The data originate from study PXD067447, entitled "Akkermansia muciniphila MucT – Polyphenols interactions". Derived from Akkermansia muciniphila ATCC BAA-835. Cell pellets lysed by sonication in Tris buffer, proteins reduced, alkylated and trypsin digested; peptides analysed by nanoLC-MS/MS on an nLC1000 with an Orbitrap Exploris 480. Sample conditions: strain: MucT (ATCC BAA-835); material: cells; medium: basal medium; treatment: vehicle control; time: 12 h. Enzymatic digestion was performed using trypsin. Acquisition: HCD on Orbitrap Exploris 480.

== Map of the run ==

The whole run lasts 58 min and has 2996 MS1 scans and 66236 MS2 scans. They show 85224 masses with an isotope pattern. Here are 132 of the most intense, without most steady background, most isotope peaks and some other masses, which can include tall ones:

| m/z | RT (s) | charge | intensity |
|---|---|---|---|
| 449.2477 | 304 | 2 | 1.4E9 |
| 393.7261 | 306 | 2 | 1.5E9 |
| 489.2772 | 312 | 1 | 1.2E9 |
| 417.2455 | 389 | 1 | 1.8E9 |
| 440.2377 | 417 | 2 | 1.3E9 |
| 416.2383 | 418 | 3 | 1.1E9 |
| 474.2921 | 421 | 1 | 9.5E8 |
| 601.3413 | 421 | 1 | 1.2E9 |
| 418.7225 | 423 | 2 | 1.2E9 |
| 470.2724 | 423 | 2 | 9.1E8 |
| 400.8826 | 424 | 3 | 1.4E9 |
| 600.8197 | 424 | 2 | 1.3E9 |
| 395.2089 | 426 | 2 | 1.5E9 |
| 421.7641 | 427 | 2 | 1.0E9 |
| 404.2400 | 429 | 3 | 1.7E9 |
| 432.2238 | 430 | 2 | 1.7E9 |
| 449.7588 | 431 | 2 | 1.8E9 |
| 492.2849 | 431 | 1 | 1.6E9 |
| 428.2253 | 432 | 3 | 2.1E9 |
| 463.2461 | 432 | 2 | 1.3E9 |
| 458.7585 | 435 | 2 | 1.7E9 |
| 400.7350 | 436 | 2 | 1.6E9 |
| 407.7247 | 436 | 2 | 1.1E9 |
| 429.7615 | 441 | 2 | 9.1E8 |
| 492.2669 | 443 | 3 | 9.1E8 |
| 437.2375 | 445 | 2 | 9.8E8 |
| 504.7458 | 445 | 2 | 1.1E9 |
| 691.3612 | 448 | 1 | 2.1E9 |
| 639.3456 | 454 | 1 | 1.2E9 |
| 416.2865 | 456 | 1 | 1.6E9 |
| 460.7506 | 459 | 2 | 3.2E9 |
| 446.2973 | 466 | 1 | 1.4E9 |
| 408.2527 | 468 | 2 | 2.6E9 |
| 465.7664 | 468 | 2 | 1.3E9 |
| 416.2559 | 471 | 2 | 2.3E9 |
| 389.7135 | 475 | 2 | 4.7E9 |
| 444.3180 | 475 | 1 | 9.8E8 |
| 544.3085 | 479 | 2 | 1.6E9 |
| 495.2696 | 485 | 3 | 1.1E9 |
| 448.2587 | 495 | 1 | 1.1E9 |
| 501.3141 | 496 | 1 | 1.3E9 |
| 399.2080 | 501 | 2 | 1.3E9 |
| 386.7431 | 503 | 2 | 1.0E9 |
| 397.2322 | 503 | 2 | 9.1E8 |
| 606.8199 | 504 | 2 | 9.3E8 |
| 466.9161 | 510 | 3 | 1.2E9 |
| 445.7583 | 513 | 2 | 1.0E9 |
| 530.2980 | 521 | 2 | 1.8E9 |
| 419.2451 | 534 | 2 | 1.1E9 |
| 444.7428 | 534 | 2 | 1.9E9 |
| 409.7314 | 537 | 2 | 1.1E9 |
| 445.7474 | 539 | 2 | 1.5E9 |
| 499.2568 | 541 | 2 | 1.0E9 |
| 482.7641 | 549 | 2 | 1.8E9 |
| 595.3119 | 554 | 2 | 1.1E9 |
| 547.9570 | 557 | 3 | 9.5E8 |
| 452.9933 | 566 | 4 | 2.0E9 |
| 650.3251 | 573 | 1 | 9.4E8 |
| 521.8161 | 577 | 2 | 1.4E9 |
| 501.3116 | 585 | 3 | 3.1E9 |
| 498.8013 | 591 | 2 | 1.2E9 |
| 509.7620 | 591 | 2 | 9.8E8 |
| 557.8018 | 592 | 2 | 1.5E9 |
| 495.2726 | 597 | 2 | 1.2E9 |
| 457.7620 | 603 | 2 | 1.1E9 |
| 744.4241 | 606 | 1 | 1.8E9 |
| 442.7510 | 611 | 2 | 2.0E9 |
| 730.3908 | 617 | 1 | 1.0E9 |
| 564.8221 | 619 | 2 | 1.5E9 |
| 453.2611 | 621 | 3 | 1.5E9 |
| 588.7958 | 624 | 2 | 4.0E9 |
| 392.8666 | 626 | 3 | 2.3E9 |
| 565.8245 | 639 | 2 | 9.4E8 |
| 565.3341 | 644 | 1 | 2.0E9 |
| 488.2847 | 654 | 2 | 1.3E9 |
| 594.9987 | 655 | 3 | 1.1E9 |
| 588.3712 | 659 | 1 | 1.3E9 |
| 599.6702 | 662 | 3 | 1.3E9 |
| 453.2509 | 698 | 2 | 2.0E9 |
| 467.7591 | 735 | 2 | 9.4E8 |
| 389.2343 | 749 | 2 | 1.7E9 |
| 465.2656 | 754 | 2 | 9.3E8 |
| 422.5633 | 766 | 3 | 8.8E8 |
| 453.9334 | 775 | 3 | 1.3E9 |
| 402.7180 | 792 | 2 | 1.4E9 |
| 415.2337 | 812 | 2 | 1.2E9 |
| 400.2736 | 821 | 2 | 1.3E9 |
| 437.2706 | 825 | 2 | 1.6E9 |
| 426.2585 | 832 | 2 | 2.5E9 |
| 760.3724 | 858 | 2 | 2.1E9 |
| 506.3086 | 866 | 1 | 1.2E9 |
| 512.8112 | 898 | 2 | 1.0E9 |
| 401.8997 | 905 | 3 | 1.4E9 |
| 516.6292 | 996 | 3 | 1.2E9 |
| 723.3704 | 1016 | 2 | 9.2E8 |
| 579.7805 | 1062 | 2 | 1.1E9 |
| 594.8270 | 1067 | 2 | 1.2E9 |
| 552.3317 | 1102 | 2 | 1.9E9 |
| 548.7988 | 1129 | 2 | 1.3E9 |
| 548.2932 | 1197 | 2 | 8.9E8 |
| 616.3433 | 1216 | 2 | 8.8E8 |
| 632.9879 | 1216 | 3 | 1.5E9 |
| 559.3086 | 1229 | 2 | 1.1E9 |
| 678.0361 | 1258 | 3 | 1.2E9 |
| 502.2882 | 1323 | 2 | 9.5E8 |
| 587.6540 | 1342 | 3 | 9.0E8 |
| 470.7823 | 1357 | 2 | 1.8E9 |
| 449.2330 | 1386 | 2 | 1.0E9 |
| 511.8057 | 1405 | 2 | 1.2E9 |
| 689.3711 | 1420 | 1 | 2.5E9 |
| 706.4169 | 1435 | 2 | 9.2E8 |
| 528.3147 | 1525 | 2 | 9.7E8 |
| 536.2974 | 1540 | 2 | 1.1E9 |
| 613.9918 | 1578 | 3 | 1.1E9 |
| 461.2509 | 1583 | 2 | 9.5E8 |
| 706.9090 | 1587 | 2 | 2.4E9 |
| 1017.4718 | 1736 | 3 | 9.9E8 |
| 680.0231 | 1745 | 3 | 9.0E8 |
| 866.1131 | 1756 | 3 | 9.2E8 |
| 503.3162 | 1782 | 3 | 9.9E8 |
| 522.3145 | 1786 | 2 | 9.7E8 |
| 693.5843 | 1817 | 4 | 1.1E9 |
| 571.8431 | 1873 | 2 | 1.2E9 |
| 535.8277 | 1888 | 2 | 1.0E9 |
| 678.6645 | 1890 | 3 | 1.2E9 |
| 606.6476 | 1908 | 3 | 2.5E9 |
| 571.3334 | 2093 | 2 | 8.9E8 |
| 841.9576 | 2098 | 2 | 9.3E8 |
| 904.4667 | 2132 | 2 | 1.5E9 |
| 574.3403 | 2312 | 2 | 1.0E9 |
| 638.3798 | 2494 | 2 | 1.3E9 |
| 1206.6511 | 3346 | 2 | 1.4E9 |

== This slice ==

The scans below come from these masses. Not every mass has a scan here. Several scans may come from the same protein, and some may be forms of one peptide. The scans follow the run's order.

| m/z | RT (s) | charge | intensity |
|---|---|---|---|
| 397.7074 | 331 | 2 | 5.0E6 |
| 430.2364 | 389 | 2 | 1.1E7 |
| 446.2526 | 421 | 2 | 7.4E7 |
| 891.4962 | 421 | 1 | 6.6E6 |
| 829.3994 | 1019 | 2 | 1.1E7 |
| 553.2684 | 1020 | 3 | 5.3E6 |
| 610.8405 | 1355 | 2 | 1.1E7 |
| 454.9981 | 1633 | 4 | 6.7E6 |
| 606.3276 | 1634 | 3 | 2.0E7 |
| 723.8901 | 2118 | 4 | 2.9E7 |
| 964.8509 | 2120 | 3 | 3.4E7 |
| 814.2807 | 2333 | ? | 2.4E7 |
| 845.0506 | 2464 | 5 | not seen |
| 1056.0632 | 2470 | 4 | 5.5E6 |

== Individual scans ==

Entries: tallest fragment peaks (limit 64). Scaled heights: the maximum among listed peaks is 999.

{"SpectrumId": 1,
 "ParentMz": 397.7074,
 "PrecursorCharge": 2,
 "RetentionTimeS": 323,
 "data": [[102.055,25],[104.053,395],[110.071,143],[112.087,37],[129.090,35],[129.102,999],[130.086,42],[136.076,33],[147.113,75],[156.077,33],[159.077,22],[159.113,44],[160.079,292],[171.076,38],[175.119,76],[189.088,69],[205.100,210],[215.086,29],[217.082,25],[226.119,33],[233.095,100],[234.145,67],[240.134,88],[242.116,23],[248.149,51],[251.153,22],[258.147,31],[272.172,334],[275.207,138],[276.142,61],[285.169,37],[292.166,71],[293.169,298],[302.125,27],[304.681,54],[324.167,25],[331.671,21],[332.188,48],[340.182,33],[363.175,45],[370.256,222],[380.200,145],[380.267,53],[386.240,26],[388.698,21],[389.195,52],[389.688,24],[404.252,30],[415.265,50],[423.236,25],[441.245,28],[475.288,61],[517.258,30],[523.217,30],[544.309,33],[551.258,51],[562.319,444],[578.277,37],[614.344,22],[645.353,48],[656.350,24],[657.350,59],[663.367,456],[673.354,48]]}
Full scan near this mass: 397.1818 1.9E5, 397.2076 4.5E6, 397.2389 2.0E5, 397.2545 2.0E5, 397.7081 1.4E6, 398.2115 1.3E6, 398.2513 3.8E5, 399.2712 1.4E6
Annotated peaks: 129.102 is y1-H2O | 663.367 is y6 | 562.319 is y5 | 104.053 is imm. M | 205.100 is a2 | 275.207 is y2 | 233.095 is b2 | 147.113 is y1 | 475.288 is y4 | 389.195 is prec-NH3(2+) | 332.188 is y6(2+) | 645.353 is y6-H2O | 130.086 is y1-NH3 | 544.309 is y5-H2O | 404.252 is y3 | 215.086 is b2-H2O | 386.240 is y3-H2O | 102.055 is imm. E | 388.698 is prec-H2O(2+)
Sequence: MTSAEKK [99%]
From: Uncharacterized protein (CXT95_05930, A0A2N8IDS2)

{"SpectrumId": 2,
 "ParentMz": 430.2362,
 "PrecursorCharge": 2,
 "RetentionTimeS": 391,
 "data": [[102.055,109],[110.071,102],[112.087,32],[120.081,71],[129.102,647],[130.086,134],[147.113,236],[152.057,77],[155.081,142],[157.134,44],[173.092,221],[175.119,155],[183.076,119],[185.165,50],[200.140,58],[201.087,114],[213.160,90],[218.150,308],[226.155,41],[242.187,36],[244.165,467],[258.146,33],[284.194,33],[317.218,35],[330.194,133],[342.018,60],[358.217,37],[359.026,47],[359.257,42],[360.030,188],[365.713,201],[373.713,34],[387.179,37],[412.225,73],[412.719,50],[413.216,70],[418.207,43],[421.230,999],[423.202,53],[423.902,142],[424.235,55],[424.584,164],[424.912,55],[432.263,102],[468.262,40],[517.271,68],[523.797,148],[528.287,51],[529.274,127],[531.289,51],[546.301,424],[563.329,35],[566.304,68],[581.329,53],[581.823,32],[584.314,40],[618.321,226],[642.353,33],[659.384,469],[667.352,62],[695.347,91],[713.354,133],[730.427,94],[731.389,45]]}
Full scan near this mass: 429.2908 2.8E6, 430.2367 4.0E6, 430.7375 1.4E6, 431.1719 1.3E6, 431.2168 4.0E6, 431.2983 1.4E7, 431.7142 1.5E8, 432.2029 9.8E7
Annotated peaks: 421.230 is prec-H2O(2+) | 129.102 is y1-H2O | 659.384 is y5 | 546.301 is y4 | 147.113 is y1 | 173.092 is a2 | 365.713 is y6(2+) | 130.086 is y1-NH3 | 330.194 is y5(2+) | 713.354 is b6 | 529.274 is y4-NH3 | 183.076 is b2-H2O | 201.087 is b2 | 102.055 is a1 | 432.263 is y3 | 730.427 is y6 | 695.347 is b6-H2O | 566.304 is b5-H2O | 528.287 is y4-H2O | 584.314 is b5 | 258.146 is y2-H2O | 642.353 is y5-NH3 | 112.087 is imm. R-NH3
Sequence: EALNREK [99%]
From: Transcriptional repressor NrdR (nrdR, B2UQD6)

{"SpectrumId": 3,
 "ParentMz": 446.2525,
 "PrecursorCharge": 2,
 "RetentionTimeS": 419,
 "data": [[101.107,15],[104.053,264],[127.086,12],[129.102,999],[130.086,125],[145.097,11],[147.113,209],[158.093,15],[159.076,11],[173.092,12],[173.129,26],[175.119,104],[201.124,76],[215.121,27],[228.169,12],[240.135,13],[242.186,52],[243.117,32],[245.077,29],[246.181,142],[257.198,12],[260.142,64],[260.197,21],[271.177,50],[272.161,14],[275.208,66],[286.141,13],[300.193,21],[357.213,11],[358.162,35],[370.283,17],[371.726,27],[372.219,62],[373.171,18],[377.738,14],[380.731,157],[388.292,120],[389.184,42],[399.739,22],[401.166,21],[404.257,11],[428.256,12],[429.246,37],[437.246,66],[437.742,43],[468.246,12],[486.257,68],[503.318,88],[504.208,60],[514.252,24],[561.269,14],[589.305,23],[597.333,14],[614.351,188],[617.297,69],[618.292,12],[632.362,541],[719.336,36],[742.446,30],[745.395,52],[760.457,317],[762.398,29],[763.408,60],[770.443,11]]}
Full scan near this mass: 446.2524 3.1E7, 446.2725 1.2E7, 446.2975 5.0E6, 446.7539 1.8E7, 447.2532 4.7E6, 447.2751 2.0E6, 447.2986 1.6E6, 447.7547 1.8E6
Annotated peaks: 129.102 is y1-H2O | 632.362 is y5 | 760.457 is y6 | 104.053 is imm. M | 147.113 is y1 | 614.351 is y5-H2O | 380.731 is y6(2+) | 130.086 is y1-NH3 | 388.292 is y3 | 503.318 is y4 | 617.297 is b5 | 486.257 is int KEDL | 275.208 is y2 | 437.246 is prec-H2O(2+) | 260.142 is b2 | 372.219 is y6-NH3(2+) | 504.208 is b4 | 745.395 is b6 | 242.186 is int LK | 437.742 is prec-NH3(2+) | 389.184 is b3 | 358.162 is int EDL | 243.117 is b2-NH3 | 742.446 is y6-H2O | 245.077 is int ED | 371.726 is y6-H2O(2+) | 589.305 is a5 | 373.171 is int KED | 370.283 is y3-H2O | 101.107 is imm. K | 257.198 is y2-H2O | 357.213 is int DLK
Sequence: MKEDLKK [99%]
From: Uncharacterized protein (CXT95_05930, A0A2N8IDS2)

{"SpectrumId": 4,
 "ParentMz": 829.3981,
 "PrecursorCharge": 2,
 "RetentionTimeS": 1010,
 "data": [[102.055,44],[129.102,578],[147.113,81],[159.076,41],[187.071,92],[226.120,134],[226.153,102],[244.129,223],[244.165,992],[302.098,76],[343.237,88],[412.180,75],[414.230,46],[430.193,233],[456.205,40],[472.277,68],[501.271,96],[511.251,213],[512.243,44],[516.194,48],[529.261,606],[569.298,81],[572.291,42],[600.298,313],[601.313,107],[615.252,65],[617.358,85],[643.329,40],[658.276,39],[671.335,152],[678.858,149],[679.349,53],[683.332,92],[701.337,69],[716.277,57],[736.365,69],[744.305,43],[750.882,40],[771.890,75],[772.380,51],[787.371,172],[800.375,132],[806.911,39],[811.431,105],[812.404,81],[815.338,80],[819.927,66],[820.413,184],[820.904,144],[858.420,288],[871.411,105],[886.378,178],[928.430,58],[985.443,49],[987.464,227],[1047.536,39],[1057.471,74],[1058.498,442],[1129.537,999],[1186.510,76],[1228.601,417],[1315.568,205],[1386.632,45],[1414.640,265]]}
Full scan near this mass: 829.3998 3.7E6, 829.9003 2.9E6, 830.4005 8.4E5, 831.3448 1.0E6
Annotated peaks: 1129.537 is y11 | 244.165 is y2 | 529.261 is b5 | 129.102 is y1-H2O | 1058.498 is y10 | 1228.601 is y12 | 600.298 is b6 | 858.420 is y8 | 1414.640 is b14 | 430.193 is b4 | 987.464 is y9 | 244.129 is int DK | 511.251 is b5-H2O | 1315.568 is b13 | 787.371 is y7 | 671.335 is b7 | 678.858 is y13(2+) | 800.375 is b8 | 601.313 is y5 | 871.411 is b9 | 226.153 is y2-H2O | 187.071 is b2 | 343.237 is y3 | 147.113 is y1 | 1186.510 is b12 | 302.098 is b3 | 412.180 is b4-H2O | 771.890 is y15(2+) | 1057.471 is b11 | 736.365 is y14(2+) | 472.277 is y4 | 928.430 is b10 | 772.380 is a8 | 1386.632 is a14 | 102.055 is imm. E | 159.076 is a2 | 456.205 is b10-NH3(2+) | 658.276 is b13(2+)
Sequence: DADKVAAEAGEEEVPK [99%]
From: Ion transport 2 domain protein (Amuc_0236, B2UMD0)

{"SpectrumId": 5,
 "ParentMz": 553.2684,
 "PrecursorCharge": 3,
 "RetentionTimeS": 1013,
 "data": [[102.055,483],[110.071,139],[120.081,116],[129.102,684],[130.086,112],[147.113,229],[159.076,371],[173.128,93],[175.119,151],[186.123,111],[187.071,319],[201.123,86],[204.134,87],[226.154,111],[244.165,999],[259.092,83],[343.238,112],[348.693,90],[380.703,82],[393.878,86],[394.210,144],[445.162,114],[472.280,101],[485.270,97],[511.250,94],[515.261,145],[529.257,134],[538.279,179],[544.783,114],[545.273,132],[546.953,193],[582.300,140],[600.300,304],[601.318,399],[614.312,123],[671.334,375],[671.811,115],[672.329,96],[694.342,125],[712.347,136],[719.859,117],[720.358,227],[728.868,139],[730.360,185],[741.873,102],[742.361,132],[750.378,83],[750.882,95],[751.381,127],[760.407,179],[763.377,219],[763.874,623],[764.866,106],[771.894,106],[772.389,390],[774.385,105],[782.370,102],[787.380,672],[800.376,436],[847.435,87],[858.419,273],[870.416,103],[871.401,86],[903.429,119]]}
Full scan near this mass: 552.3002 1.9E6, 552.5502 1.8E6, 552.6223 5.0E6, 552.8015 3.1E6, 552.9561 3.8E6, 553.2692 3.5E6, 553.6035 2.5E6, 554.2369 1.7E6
Same neutral mass as scan 4, at another charge and at about the same time. Recurring here: that scan's b8, y1, y2, y4, y5, y7, y8 and y15(2+).
Annotated peaks: 244.165 is y2 | 129.102 is y1-H2O | 787.380 is y7 | 102.055 is imm. E | 800.376 is b8 | 601.318 is y5 | 671.334 is b7 | 159.076 is a2 | 187.071 is b2 | 600.300 is b6 | 858.419 is y8 | 147.113 is y1 | 763.377 is y15-NH3(2+) | 730.360 is y6 | 712.347 is y6-H2O | 529.257 is b5 | 130.086 is y1-NH3 | 226.154 is y2-H2O | 771.894 is y15(2+) | 782.370 is b8-H2O | 472.280 is y4 | 511.250 is b5-H2O | 259.092 is int EE
Sequence: DADKVAAEAGEEEVPK [99%]
From: Ion transport 2 domain protein (Amuc_0236, B2UMD0)

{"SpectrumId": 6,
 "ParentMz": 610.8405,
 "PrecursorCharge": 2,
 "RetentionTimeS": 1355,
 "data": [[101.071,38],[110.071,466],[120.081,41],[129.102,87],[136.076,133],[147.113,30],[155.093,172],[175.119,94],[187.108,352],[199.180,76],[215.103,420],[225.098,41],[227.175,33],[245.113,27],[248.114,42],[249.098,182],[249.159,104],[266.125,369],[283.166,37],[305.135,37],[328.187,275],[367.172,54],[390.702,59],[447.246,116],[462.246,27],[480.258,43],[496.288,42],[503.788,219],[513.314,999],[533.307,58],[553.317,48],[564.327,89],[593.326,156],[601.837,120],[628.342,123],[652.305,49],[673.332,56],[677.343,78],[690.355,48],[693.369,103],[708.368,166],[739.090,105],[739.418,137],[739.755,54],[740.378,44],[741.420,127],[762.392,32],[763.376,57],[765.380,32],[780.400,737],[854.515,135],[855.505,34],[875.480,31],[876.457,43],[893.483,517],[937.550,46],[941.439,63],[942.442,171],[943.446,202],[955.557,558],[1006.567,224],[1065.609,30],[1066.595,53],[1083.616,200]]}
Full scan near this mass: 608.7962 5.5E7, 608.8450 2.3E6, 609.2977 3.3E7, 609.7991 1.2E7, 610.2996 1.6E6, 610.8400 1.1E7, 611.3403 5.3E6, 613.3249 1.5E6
Annotated peaks: 513.314 is y4 | 955.557 is y8 | 110.071 is imm. H | 266.125 is b2 | 1083.616 is y9 | 249.098 is b2-NH3 | 708.368 is b6 | 854.515 is y7 | 741.420 is y6 | 628.342 is y5 | 601.837 is prec-H2O(2+) | 175.119 is y1 | 199.180 is int LI-CO | 533.307 is y9-H2O(2+) | 367.172 is b3 | 1066.595 is y9-NH3 | 690.355 is b6-H2O | 937.550 is y8-H2O | 480.258 is b4 | 248.114 is b2-H2O | 496.288 is y4-NH3 | 101.071 is imm. Q | 227.175 is int LI | 1065.609 is y9-H2O | 462.246 is b4-H2O
Sequence: HQTLIDPLQR [99%]
From: Transcriptional repressor NrdR (nrdR, B2UQD6)

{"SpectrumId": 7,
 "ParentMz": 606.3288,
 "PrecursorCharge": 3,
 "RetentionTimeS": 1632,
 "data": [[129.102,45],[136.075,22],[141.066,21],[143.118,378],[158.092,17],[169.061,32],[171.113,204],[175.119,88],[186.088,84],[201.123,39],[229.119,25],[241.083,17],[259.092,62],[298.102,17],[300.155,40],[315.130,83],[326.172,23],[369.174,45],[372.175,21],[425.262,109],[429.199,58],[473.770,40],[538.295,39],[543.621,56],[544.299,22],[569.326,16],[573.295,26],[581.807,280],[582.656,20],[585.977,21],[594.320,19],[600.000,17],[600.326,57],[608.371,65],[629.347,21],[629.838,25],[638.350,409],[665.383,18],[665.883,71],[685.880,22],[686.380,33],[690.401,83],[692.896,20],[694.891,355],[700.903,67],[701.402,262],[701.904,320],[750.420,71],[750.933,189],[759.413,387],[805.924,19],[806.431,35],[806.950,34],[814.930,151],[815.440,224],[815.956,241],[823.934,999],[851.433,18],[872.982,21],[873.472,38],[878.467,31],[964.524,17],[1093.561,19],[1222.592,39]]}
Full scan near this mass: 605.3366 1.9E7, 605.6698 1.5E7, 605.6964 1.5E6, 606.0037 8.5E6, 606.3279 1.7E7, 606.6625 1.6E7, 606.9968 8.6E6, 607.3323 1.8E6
Annotated peaks: 823.934 is y13(2+) | 638.350 is y10(2+) | 759.413 is y12(2+) | 143.118 is a2 | 694.891 is y11(2+) | 581.807 is y9(2+) | 815.440 is y6-H2O | 171.113 is b2 | 814.930 is y13-H2O(2+) | 425.262 is y3 | 175.119 is y1 | 259.092 is int EE | 429.199 is b4 | 600.326 is prec-H2O(3+) | 300.155 is b3 | 473.770 is y7(2+) | 538.295 is y8(2+) | 201.123 is int IS | 873.472 is y14(2+) | 686.380 is y11-NH3(2+) | 573.295 is y9-NH3(2+) | 629.838 is y10-NH3(2+) | 229.119 is int VE | 685.880 is y11-H2O(2+) | 372.175 is int EEI | 629.347 is y10-H2O(2+) | 241.083 is int EE-H2O | 158.092 is y1-NH3
Sequence: AVEEIISELHRDHLR [99%]
From: Transcriptional repressor NrdR (nrdR, B2UQD6)

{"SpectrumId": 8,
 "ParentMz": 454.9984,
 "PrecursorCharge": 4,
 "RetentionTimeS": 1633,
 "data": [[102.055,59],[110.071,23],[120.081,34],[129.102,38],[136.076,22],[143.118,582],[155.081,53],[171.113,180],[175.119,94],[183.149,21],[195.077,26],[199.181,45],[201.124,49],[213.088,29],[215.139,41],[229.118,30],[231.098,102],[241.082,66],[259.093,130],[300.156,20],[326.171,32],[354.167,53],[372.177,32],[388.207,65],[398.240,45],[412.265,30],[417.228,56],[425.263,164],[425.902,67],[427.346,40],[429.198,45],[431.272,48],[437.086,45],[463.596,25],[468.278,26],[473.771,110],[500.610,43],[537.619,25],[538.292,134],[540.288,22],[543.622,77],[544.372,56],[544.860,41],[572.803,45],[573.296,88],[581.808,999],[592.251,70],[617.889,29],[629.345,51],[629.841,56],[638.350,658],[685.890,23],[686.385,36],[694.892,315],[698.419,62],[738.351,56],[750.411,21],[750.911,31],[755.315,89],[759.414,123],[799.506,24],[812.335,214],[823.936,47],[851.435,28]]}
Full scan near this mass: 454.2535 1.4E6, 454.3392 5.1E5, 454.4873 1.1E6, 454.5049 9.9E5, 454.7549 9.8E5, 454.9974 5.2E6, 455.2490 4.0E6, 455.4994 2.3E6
The same neutral mass as scan 7, in a different charge state and at about the same time. Recurring here: that scan's y3, y7(2+), y8(2+), y9(2+), y10(2+), y11(2+), y12(2+) and y13(2+).
Annotated peaks: 581.808 is y9(2+) | 638.350 is y10(2+) | 143.118 is a2 | 694.892 is y11(2+) | 171.113 is b2 | 425.263 is y3 | 538.292 is y8(2+) | 259.093 is int EE | 759.414 is y12(2+) | 473.771 is y7(2+) | 231.098 is int EE-CO | 175.119 is y1 | 573.296 is y9-NH3(2+) | 425.902 is y10(3+) | 241.082 is int EE-H2O | 388.207 is y9(3+) | 102.055 is imm. E | 417.228 is y6(2+) | 629.841 is y10-NH3(2+) | 354.167 is int EEI-H2O | 629.345 is y10-H2O(2+) | 201.124 is int IS | 823.936 is y13(2+) | 429.198 is b4 | 572.803 is y9-H2O(2+) | 686.385 is y11-NH3(2+) | 372.177 is int EEI | 750.911 is y12-H2O(2+)+i | 229.118 is int VE | 463.596 is y11(3+) | 110.071 is imm. H | 685.890 is y11-H2O(2+) | 540.288 is y4 | 750.411 is y12-H2O(2+) | 300.156 is b3
Sequence: AVEEIISELHRDHLR [99%]
From: Transcriptional repressor NrdR (nrdR, B2UQD6)

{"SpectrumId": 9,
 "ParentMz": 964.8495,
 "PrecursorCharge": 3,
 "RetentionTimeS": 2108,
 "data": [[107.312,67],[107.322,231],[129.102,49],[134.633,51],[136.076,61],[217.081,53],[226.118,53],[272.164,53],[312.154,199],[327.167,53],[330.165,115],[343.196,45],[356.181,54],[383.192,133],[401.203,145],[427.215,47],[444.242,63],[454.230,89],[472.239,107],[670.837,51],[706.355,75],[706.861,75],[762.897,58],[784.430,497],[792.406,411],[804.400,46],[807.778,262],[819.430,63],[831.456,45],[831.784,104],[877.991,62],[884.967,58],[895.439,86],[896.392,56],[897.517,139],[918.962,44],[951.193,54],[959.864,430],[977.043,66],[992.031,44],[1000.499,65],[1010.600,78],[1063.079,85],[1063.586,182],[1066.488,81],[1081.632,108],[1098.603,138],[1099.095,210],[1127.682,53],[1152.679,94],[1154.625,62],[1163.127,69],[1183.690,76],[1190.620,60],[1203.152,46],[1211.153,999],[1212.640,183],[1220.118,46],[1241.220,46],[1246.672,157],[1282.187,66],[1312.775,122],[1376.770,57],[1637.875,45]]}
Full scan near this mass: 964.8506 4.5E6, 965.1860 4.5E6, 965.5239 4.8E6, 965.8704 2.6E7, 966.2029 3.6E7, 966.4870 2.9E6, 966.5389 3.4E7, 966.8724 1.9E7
Annotated peaks: 1211.153 is y23(2+) | 784.430 is y7 | 312.154 is b3-H2O | 1063.586 is y20(2+)+i | 1246.672 is y24(2+) | 401.203 is b4 | 897.517 is y8 | 1098.603 is y21(2+) | 383.192 is b4-H2O | 330.165 is b3 | 1081.632 is y10 | 472.239 is b5 | 1152.679 is y11 | 454.230 is b5-H2O | 1063.079 is y20(2+) | 1010.600 is y9 | 977.043 is y18(2+) | 1282.187 is y25(2+) | 444.242 is a5 | 877.991 is y16(2+) | 1190.620 is b24(2+) | 1376.770 is y13 | 217.081 is b2 | 226.118 is int PQ | 343.196 is int SLAA
Sequence: ESLAAPQAGDVVHQLSHAAIIPSSLQPR [99%]
From: ParB-like partition protein (Amuc_0133, B2ULT3)

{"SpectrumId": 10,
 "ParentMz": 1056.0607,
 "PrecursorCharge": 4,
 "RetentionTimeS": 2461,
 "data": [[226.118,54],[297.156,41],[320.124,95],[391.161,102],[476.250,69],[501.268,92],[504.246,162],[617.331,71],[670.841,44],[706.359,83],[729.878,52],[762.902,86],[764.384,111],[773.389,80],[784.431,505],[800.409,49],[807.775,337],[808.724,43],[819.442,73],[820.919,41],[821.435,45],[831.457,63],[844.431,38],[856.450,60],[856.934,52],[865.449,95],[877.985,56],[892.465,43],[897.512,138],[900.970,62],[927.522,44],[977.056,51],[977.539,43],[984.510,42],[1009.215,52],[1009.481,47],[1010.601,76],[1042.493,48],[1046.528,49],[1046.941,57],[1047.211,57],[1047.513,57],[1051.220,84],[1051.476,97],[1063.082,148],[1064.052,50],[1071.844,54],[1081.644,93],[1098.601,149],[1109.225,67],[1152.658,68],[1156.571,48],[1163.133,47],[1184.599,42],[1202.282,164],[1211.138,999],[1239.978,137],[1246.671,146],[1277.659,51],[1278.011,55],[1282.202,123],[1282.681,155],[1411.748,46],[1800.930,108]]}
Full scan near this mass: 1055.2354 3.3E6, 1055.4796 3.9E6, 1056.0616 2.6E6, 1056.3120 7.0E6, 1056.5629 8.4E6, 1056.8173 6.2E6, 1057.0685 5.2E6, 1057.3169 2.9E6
Compared with scan 9, this peptide measures about 1328.69 Da heavier. Shared peaks include scan 9's y11, y16(2+), y18(2+), y20(2+), y21(2+), y23(2+), y24(2+) and y25(2+). Moved by the same mass: that scan's b5 to 1800.930 (b17 here).
Annotated peaks: 1211.138 is y23(2+) | 784.431 is y7 | 807.775 is y23(3+) | 504.246 is b5 | 1098.601 is y21(2+) | 1063.082 is y20(2+) | 1246.671 is y24(2+) | 897.512 is y8 | 1282.202 is y25(2+) | 764.384 is b14-H2O(2+) | 1800.930 is b17 | 391.161 is b4 | 320.124 is b3 | 865.449 is b16(2+) | 1081.644 is y10 | 773.389 is b14(2+) | 1010.601 is y9 | 617.331 is b6 | 476.250 is a5 | 1152.658 is y11 | 831.457 is y24(3+) | 900.970 is b17(2+) | 856.450 is b16-H2O(2+) | 877.985 is y16(2+) | 226.118 is int PQ | 729.878 is b13(2+) | 856.934 is b16-NH3(2+) | 977.056 is y18(2+) | 1156.571 is b11-NH3 | 927.522 is y17(2+) | 892.465 is b17-NH3(2+) | 1184.599 is b23(2+) | 297.156 is int APQ | 820.919 is b15-H2O(2+)
Sequence: GFDALINQNLSRESLAAPQAGDVVHQLSHAAIIPSSLQPR [90%]
From: ParB-like partition protein (Amuc_0133, B2ULT3)

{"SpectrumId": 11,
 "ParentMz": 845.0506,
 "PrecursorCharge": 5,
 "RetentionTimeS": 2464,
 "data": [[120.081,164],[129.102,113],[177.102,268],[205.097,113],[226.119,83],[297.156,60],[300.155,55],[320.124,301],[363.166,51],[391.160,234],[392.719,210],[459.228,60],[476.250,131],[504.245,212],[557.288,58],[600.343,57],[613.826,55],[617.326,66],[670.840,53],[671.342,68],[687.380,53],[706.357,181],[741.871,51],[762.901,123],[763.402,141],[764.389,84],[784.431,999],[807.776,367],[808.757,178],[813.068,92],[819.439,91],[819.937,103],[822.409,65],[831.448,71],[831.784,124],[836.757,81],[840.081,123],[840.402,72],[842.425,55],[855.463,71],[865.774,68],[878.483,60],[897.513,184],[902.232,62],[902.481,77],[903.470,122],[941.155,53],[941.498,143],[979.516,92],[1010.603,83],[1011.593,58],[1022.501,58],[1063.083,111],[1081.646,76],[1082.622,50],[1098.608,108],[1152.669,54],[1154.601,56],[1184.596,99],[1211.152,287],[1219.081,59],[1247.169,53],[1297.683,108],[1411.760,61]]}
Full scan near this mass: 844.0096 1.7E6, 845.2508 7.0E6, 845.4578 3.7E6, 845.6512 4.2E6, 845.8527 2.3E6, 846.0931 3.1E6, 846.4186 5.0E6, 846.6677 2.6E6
Same neutral mass as scan 10, at another charge and at about the same time. Recurring here: that scan's y9, y10, y11, y20(2+), y21(2+), y23(2+), y23(3+) and y24(3+).
Annotated peaks: 784.431 is y7 | 807.776 is y23(3+) | 320.124 is b3 | 1211.152 is y23(2+) | 177.102 is a2 | 391.160 is b4 | 504.245 is b5 | 392.719 is y7(2+) | 897.513 is y8 | 120.081 is imm. F | 476.250 is a5 | 831.784 is y24(3+)+i | 205.097 is b2 | 1063.083 is y20(2+) | 1098.608 is y21(2+) | 1184.596 is b23(2+) | 764.389 is b14-H2O(2+) | 226.119 is int PQ | 1010.603 is y9 | 1081.646 is y10 | 831.448 is y24(3+) | 617.326 is b6 | 297.156 is int APQ | 600.343 is y5 | 300.155 is int DAL | 1152.669 is y11 | 687.380 is y6 | 363.166 is a4
Sequence: GFDALINQNLSRESLAAPQAGDVVHQLSHAAIIPSSLQPR [90%]
From: ParB-like partition protein (Amuc_0133, B2ULT3)

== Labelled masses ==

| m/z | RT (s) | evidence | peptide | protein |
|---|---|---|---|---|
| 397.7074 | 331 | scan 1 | MTSAEKK | Uncharacterized protein (A0A2N8IDS2) |
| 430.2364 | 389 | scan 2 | EALNREK | nrdR |
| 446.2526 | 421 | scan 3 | MKEDLKK | Uncharacterized protein (A0A2N8IDS2) |
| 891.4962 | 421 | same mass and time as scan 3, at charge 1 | MKEDLKK | Uncharacterized protein (A0A2N8IDS2) |
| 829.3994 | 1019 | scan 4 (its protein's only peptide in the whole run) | DADKVAAEAGEEEVPK | Ion transport 2 domain protein (B2UMD0) (rests on one peptide) |
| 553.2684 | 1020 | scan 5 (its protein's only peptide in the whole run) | DADKVAAEAGEEEVPK | Ion transport 2 domain protein (B2UMD0) (rests on one peptide) |
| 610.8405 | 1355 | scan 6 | HQTLIDPLQR | nrdR |
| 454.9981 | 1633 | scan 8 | AVEEIISELHRDHLR | nrdR |
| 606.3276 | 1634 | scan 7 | AVEEIISELHRDHLR | nrdR |
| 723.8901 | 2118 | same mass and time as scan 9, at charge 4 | ESLAAPQAGDVVHQLSHAAIIPSSLQPR | ParB-like partition protein (B2ULT3) |
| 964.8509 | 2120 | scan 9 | ESLAAPQAGDVVHQLSHAAIIPSSLQPR | ParB-like partition protein (B2ULT3) |
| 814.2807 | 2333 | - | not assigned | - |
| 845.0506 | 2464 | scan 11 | GFDALINQNLSRESLAAPQAGDVVHQLSHAAIIPSSLQPR | ParB-like partition protein (B2ULT3) |
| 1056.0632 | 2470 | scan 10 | GFDALINQNLSRESLAAPQAGDVVHQLSHAAIIPSSLQPR | ParB-like partition protein (B2ULT3) |

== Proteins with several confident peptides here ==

- Scans 1 and 3: 2 peptides of Uncharacterized protein (CXT95_05930, A0A2N8IDS2). These scans cover residues 26-32 and 55-61 of its 77 residues.
- Scans 2, 6, 7 and 8: 3 peptides of Transcriptional repressor NrdR (nrdR, B2UQD6). These scans cover residues 59-65, 87-101 and 149-158 of its 163 residues.
- Scans 9, 10 and 11: 2 peptides of ParB-like partition protein (Amuc_0133, B2ULT3). These scans cover residues 9-48 of its 294 residues.